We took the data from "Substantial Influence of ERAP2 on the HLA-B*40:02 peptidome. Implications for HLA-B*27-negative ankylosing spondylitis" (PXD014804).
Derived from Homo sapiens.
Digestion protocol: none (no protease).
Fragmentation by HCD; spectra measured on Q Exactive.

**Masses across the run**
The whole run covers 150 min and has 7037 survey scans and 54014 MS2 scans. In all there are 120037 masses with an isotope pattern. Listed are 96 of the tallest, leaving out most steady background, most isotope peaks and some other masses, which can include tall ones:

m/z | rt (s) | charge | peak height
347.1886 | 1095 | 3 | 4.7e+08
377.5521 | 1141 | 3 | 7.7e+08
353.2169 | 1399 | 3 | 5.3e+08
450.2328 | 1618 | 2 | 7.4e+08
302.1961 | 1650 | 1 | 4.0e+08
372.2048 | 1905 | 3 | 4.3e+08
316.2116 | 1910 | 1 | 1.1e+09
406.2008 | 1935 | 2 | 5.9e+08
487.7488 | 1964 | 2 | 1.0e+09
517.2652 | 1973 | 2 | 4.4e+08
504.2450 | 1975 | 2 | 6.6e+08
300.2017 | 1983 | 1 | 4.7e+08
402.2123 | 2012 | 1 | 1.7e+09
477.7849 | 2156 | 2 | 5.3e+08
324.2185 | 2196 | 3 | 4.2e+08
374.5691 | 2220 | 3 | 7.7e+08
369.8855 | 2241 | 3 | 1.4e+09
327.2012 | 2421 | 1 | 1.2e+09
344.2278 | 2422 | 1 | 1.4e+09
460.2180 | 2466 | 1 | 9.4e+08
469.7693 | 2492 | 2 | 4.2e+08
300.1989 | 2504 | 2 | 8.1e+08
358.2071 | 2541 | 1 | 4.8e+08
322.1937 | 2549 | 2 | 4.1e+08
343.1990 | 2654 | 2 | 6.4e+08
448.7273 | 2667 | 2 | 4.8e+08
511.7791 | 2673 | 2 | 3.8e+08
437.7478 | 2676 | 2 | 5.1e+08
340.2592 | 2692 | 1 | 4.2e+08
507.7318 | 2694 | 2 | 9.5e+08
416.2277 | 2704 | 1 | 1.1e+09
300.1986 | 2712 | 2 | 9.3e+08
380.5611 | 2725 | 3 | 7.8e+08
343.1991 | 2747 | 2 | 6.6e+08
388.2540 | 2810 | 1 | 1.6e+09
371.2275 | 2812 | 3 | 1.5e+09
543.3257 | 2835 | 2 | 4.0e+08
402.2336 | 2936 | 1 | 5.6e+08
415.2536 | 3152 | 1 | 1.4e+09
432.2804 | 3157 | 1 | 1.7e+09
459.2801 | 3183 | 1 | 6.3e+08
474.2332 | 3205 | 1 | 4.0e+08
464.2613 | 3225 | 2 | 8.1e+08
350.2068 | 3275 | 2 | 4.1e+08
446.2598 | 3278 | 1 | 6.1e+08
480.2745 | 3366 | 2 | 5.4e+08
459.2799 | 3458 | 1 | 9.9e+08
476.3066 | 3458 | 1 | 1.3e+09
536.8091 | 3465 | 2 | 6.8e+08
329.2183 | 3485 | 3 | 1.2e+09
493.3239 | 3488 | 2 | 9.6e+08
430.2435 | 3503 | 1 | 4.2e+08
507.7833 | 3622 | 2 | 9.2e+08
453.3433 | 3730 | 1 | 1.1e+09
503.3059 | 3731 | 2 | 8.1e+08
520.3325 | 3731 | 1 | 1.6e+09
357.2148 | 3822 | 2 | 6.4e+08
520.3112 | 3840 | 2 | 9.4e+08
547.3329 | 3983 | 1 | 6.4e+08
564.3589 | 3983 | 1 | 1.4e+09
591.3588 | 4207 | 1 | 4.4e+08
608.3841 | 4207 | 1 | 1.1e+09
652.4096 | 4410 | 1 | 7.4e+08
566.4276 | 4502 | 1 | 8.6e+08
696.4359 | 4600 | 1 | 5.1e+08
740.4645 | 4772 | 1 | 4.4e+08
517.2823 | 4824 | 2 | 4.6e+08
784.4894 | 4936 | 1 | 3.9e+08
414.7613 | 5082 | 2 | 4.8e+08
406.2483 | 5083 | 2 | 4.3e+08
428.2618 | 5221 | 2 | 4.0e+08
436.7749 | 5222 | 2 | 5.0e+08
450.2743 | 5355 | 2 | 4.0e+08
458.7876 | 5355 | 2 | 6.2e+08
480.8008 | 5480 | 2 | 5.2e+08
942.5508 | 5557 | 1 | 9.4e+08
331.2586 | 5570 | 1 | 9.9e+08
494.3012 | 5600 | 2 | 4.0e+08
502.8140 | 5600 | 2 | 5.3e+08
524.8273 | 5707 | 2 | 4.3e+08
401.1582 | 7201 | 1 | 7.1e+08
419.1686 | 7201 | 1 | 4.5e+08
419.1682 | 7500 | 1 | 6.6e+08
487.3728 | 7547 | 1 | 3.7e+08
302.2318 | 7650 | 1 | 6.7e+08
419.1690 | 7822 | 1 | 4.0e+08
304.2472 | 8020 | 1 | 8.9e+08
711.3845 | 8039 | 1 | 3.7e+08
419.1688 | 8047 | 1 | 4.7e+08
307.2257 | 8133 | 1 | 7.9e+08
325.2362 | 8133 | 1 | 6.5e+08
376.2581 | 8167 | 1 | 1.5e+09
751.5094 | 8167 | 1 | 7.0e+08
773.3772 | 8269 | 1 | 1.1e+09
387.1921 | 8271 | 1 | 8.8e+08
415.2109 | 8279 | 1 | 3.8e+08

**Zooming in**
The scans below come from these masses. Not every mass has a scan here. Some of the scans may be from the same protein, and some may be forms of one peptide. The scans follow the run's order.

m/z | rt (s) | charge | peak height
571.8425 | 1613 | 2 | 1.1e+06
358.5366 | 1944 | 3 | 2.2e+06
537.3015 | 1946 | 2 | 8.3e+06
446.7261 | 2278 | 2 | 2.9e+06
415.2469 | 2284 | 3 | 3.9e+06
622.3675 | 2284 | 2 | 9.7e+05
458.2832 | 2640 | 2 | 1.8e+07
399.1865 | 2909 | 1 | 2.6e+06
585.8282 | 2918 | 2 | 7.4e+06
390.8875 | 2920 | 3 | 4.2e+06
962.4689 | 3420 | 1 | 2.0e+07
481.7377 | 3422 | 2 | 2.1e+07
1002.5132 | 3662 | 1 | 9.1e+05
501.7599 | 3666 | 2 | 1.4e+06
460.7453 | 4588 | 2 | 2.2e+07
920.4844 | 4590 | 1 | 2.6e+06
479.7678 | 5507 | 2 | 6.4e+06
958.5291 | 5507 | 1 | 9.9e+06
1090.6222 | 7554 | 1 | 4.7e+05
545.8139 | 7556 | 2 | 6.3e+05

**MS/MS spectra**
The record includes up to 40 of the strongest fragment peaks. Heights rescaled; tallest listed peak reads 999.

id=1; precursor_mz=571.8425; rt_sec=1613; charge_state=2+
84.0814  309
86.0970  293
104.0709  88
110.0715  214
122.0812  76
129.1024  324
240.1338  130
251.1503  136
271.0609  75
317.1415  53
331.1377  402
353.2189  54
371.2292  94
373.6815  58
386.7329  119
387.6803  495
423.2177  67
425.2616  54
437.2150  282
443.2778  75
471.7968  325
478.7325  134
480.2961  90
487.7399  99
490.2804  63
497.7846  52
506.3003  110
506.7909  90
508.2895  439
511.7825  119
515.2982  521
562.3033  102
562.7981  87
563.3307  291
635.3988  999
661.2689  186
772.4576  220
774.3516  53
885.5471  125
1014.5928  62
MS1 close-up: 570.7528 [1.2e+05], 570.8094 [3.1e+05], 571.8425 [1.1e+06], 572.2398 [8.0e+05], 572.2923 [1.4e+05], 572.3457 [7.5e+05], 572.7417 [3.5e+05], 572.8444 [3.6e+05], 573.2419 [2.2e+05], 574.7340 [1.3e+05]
Top candidate: KELHPLHRL [99%]
Protein: Pseudouridylate synthase RPUSD2 (RPUSD2, Q8IZ73)
Ion assignments: 84.08 imm(K-NH3), 86.10 imm(L/I), 110.07 imm(H), 240.13 b2-H2O, 251.15 internal LH, 353.22 b3-H2O, 371.23 b3, 386.73 y6^2, 425.26 y3, 443.28 y7^2, 480.30 a4, 490.28 b4-H2O, 497.78 b8-NH3^2, 506.30 b8^2, 508.29 b4, 563.33 parent-NH3^2, 635.40 y5, 772.46 y6, 885.55 y7, 1014.59 y8

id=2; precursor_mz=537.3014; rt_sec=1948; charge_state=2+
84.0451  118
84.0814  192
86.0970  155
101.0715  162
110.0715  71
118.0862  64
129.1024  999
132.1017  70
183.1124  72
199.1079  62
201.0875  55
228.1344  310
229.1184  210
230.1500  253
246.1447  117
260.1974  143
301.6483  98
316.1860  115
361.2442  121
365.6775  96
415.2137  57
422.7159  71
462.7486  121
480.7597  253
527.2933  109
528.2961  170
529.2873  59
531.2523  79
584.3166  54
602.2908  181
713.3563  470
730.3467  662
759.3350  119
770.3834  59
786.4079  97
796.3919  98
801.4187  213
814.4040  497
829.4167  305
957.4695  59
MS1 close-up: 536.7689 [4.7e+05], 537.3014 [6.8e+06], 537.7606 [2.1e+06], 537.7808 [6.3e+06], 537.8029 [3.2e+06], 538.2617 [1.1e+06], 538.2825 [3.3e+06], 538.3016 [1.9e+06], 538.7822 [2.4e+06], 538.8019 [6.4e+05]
Top candidate: RELQGETKL [99%]
Protein: Rho guanine nucleotide exchange factor 3 (ARHGEF3, Q9NR81)
Ion assignments: 84.05 imm(E-H2O), 84.08 imm(K-NH3), 86.10 imm(L/I), 101.07 imm(Q), 132.10 y1, 260.20 y2, 361.24 y3, 462.75 b8-H2O^2, 527.29 b4, 528.30 parent-H2O^2, 584.32 b5, 713.36 b6, 786.41 a7, 796.39 b7-H2O, 814.40 b7
Likely co-fragmented peptide: RESTGAQVQV (2+, m/z 537.78): 118.09 y1, 246.14 y2, 531.25 b5, 602.29 b6, 730.35 b7, 829.42 b8, 957.47 b9

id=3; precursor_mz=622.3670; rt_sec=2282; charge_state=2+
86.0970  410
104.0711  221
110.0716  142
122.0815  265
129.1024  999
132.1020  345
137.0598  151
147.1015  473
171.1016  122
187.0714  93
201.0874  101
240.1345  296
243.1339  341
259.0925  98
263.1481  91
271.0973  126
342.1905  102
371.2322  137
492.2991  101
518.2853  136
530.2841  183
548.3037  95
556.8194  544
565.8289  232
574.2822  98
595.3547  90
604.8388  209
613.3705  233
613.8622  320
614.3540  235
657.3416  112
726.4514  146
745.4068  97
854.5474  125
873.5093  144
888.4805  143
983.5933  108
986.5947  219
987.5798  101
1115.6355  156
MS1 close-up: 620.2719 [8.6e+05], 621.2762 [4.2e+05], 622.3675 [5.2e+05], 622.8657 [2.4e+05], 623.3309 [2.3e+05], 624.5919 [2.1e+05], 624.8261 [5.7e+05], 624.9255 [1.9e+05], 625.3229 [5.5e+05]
Top candidate: KEIKNIKEEL [99%]
Protein: TATA element modulatory factor (TMF1, P82094)
Ion assignments: 86.10 imm(L/I), 132.10 y1, 240.13 b2-H2O, 243.13 y2-H2O, 259.09 internal EE, 371.23 b3, 492.30 b8^2, 518.29 y4, 548.30 b9-NH3^2, 556.82 b9^2, 595.35 b5-H2O, 613.37 b5, 613.86 parent-NH3^2, 726.45 b6, 745.41 y6, 854.55 b7, 873.51 y7, 983.59 b8, 986.59 y8, 1115.64 y9

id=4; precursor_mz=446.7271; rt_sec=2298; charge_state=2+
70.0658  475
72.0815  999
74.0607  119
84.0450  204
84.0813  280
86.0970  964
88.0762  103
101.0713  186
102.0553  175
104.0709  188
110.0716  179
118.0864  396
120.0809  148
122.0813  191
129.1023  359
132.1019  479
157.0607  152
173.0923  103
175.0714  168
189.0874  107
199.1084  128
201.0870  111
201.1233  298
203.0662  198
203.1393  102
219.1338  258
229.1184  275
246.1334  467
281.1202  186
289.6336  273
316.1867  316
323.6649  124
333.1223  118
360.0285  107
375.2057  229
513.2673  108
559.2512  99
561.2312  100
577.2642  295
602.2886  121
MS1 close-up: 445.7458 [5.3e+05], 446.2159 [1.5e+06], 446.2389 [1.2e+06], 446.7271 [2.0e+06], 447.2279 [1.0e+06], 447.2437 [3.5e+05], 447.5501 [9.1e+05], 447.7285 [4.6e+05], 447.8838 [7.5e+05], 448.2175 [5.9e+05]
Top candidate: SDM[+15.9949]KVPTV [99%]
Protein: TATA element modulatory factor (TMF1, P82094)
Ion assignments: 70.07 imm(P), 72.08 imm(V), 74.06 imm(T), 84.08 imm(K-NH3), 118.09 y1, 175.07 a2, 201.12 y2-H2O, 203.07 b2, 219.13 y2, 316.19 y3, 375.21 internal M[+15.9949]KV, 513.27 b5-CH4SO, 559.25 b5-H2O, 577.26 b5

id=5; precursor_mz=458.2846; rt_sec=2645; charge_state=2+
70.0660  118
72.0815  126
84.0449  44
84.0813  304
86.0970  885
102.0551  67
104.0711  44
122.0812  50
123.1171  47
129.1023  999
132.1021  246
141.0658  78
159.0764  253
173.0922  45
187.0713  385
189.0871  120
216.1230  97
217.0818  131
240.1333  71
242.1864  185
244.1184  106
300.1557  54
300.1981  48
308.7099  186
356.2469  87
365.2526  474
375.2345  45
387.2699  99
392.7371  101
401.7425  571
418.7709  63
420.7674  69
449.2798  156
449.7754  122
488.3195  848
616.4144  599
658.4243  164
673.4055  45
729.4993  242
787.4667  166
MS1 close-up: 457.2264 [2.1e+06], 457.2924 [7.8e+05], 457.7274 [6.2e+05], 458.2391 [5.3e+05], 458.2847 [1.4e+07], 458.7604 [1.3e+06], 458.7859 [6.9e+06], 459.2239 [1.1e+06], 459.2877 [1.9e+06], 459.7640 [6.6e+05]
Top candidate: GELKTVRL [98%]
Protein: Probable RNA-binding protein 19 (RBM19, Q9Y4C8)
Ion assignments: 72.08 imm(V), 84.04 imm(E-H2O), 84.08 imm(K-NH3), 86.10 imm(L/I), 102.06 imm(E), 132.10 y1, 159.08 a2, 187.07 b2, 242.19 internal LK, 300.16 b3, 300.20 y5-NH3^2, 308.71 y5^2, 356.25 y6-H2O^2, 365.25 y6^2, 387.27 y3, 392.74 b7^2, 420.77 y7-H2O^2, 449.28 parent-H2O^2, 449.78 parent-NH3^2, 488.32 y4, 616.41 y5, 729.50 y6

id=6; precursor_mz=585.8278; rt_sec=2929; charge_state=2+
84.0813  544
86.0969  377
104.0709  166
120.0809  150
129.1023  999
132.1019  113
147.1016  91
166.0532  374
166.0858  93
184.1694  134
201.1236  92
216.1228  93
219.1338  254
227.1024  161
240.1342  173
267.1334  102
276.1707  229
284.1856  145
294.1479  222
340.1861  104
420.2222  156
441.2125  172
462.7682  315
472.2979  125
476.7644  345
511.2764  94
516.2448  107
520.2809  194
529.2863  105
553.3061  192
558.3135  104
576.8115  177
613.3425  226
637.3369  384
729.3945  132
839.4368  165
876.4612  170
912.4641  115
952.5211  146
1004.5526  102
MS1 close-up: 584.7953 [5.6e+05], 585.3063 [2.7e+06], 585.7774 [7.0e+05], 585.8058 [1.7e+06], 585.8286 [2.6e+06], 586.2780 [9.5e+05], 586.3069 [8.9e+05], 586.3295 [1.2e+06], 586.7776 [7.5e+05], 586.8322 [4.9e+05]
Top candidate: REKQAPELSL [90%]
Protein: DNA fragmentation factor subunit alpha (DFFA, O00273)
Ion assignments: 84.08 imm(K-NH3), 86.10 imm(L/I), 132.10 y1, 201.12 y2-H2O, 219.13 y2, 340.19 internal PEL, 420.22 b7^2, 476.76 b8^2, 511.28 b9-H2O^2, 520.28 b9^2, 558.31 y5, 613.34 b5, 839.44 b7, 952.52 b8
Likely co-fragmented peptide: KEFQPVFKM[+15.9949] (2+, m/z 585.31): 166.05 y1, 294.15 y2, 637.34 y5, 729.39 b6, 876.46 b7, 912.46 y7, 1004.55 b8

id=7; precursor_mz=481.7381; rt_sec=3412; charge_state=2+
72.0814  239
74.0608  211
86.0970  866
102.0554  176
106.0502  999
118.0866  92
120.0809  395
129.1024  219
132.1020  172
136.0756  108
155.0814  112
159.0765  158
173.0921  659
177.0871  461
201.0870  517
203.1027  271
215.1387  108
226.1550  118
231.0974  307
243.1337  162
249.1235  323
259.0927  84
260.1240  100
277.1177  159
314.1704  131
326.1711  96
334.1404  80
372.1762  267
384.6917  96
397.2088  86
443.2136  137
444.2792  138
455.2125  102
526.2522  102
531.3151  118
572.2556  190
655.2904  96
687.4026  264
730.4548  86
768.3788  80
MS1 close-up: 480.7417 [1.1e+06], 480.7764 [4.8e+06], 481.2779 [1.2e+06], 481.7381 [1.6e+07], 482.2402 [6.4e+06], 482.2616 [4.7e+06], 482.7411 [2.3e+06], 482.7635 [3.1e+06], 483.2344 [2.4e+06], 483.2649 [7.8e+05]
Top candidate: AEIEELTAS [98%]
Protein: PRELI domain containing protein 3B (PRELID3B, Q9Y3B1)
Ion assignments: 74.06 imm(T), 86.10 imm(L/I), 102.06 imm(E), 106.05 y1, 159.08 y2-H2O, 173.09 a2, 177.09 y2, 201.09 b2, 215.14 internal LT, 231.10 internal EE-CO, 243.13 internal EI, 259.09 internal EE, 260.12 y3-H2O, 314.17 b3, 372.18 internal EIE, 443.21 b4, 572.26 b5, 768.38 b7-H2O

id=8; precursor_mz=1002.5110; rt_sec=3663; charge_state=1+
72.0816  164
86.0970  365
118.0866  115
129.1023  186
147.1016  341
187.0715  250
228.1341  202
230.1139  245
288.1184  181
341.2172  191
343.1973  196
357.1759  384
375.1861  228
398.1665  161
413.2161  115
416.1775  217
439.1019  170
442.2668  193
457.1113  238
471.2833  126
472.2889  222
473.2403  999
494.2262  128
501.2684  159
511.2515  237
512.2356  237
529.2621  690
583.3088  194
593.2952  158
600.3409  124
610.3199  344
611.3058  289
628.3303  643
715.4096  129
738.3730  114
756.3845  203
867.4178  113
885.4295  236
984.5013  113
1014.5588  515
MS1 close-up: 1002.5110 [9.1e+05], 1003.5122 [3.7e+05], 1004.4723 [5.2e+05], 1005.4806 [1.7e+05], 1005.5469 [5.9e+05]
Top candidate: GETQLVQEV [99%]
Protein: Probable RNA-binding protein 19 (RBM19, Q9Y4C8)
Ion assignments: 72.08 imm(V), 86.10 imm(L/I), 118.09 y1, 187.07 b2, 228.13 internal VQ, 230.11 internal TQ, 288.12 b3, 341.22 internal QLV, 343.20 internal TQL, 357.18 y3-H2O, 375.19 y3, 398.17 b4-H2O, 416.18 b4, 442.27 internal TQLV, 501.27 a5, 511.25 b5-H2O, 512.24 b5-NH3, 529.26 b5, 610.32 b6-H2O, 611.31 b6-NH3, 628.33 b6, 738.37 b7-H2O, 756.38 b7, 867.42 b8-H2O, 885.43 b8, 984.50 parent-H2O

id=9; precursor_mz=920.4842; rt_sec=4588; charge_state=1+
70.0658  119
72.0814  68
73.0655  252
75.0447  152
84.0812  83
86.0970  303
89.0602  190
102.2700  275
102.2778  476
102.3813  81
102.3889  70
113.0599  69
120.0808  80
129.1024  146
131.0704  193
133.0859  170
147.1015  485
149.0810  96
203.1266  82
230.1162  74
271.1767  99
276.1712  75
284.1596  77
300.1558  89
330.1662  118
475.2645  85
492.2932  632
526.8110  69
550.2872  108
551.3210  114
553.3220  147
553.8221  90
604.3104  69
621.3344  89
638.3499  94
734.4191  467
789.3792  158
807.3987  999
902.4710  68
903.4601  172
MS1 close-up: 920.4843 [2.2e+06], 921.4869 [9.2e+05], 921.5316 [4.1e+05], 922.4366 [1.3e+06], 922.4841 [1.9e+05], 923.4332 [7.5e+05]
Top candidate: GEIEGFRL [99%]
Protein: Transforming growth factor beta-1 proprotein (TGFB1, P01137)
Ion assignments: 86.10 imm(L/I), 120.08 imm(F), 300.16 b3, 475.26 y4-NH3, 492.29 y4, 604.31 y5-NH3, 621.33 y5, 734.42 y6, 902.47 parent-H2O, 903.46 parent-NH3

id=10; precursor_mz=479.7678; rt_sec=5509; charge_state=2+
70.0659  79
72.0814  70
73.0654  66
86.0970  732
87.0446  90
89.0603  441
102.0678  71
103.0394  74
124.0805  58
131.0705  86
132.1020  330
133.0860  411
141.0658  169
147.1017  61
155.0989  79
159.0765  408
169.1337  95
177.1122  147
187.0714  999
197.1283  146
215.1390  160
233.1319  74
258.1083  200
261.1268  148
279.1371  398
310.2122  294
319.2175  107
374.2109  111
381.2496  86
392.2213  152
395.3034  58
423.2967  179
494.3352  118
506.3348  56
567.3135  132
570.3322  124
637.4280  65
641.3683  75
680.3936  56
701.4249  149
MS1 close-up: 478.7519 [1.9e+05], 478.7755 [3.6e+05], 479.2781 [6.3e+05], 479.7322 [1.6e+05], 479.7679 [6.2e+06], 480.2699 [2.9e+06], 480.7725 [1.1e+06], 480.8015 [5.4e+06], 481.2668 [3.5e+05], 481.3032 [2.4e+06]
Top candidate: GEAPVLIM[+15.9949]I [99%]
Protein: Solute carrier family 2, facilitated glucose transporter member 6 (SLC2A6, Q9UGQ3)
Ion assignments: 70.07 imm(P), 72.08 imm(V), 86.10 imm(L/I), 132.10 y1, 159.08 a2, 169.13 internal PV-CO, 187.07 b2, 197.13 internal PV, 215.14 y2-CH4SO, 258.11 b3, 261.13 y2-H2O, 279.14 y2, 310.21 internal PVL, 374.21 y3-H2O, 381.25 internal APVL, 392.22 y3, 423.30 internal PVLI, 567.31 b6, 570.33 internal PVLIM[+15.9949], 637.43 y6-CH4SO, 680.39 b7, 701.42 y6

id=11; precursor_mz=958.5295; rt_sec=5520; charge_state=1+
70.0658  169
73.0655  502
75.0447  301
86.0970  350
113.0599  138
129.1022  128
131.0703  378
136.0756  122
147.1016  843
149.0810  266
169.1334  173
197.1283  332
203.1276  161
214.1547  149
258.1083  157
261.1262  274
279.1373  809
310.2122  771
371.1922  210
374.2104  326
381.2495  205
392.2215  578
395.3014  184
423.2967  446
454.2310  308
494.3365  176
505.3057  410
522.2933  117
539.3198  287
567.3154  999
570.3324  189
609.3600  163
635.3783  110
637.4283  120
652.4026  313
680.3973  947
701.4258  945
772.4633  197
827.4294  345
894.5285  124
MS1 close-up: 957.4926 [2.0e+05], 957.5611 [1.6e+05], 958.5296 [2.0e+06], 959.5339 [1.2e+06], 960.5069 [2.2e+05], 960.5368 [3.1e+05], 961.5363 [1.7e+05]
Same neutral mass as scan 10, in a different charge state and at about the same time. Recurring here: scan 10's b3, b6, b7, y2, y3 and y6.
Top candidate: GEAPVLIM[+15.9949]I [99%]
Protein: Solute carrier family 2, facilitated glucose transporter member 6 (SLC2A6, Q9UGQ3)
Ion assignments: 70.07 imm(P), 86.10 imm(L/I), 169.13 internal PV-CO, 197.13 internal PV, 258.11 b3, 261.13 y2-H2O, 279.14 y2, 310.21 internal PVL, 374.21 y3-H2O, 381.25 internal APVL, 392.22 y3, 423.30 internal PVLI, 454.23 b5, 505.31 y4, 539.32 a6, 567.32 b6, 570.33 internal PVLIM[+15.9949], 637.43 y6-CH4SO, 652.40 a7, 680.40 b7, 701.43 y6, 772.46 y7, 827.43 b8, 894.53 parent-CH4SO

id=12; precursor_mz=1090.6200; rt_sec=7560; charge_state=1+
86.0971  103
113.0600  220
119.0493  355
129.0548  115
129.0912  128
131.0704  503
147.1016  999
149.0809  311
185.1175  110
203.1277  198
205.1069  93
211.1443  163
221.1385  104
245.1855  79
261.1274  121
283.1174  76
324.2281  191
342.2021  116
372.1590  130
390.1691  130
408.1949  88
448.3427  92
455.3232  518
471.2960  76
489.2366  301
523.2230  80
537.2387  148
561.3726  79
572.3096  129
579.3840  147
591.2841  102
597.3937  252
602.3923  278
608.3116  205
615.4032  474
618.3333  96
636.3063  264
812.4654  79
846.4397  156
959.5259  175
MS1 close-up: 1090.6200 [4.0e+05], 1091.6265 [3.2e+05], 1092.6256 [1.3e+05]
Top candidate: VELM[+15.9949]FPLLL [99%]
Protein: Retinol dehydrogenase 11 (RDH11, Q8TC12)
Ion assignments: 86.10 imm(L/I), 245.19 y2, 324.23 internal PLL, 342.20 b3, 372.16 internal ELM[+15.9949]-H2O, 390.17 internal ELM[+15.9949], 408.19 internal LM[+15.9949]F, 455.32 y4, 471.30 internal FPLL, 489.24 b4, 537.24 internal ELM[+15.9949]F, 572.31 b5-CH4SO, 602.39 y5, 608.31 a5, 636.31 b5, 846.44 b7, 959.53 b8

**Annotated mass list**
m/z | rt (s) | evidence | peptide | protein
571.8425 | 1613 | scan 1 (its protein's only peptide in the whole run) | KELHPLHRL | RPUSD2 (rests on one peptide)
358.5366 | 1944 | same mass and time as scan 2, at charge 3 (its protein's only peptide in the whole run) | RELQGETKL | ARHGEF3 (rests on one peptide)
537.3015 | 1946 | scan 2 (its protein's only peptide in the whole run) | RELQGETKL | ARHGEF3 (rests on one peptide)
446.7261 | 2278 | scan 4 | SDM[+15.9949]KVPTV | TMF1
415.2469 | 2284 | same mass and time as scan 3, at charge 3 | KEIKNIKEEL | TMF1
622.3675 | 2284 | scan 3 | KEIKNIKEEL | TMF1
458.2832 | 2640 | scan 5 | GELKTVRL | RBM19
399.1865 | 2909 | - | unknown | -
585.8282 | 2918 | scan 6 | REKQAPELSL | DFFA
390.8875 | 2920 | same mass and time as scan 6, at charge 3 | REKQAPELSL | DFFA
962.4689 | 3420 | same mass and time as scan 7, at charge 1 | AEIEELTAS | PRELID3B
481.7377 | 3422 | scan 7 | AEIEELTAS | PRELID3B
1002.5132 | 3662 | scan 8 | GETQLVQEV | RBM19
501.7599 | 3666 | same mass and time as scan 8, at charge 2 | GETQLVQEV | RBM19
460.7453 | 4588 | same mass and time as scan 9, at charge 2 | GEIEGFRL | TGFB1
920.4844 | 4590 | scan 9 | GEIEGFRL | TGFB1
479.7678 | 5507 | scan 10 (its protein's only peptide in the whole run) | GEAPVLIM[+15.9949]I | SLC2A6 (rests on one peptide)
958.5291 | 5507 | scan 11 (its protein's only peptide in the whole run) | GEAPVLIM[+15.9949]I | SLC2A6 (rests on one peptide)
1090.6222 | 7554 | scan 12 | VELM[+15.9949]FPLLL | RDH11
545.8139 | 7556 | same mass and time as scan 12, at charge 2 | VELM[+15.9949]FPLLL | RDH11

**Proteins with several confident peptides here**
- Scans 3 and 4: 2 peptides of TATA element modulatory factor (TMF1, P82094). These scans cover residues 185-192 and 526-535 of its 1093 residues.
- Scans 5 and 8: 2 peptides of Probable RNA-binding protein 19 (RBM19, Q9Y4C8). These scans cover residues 555-563 and 856-863 of its 960 residues.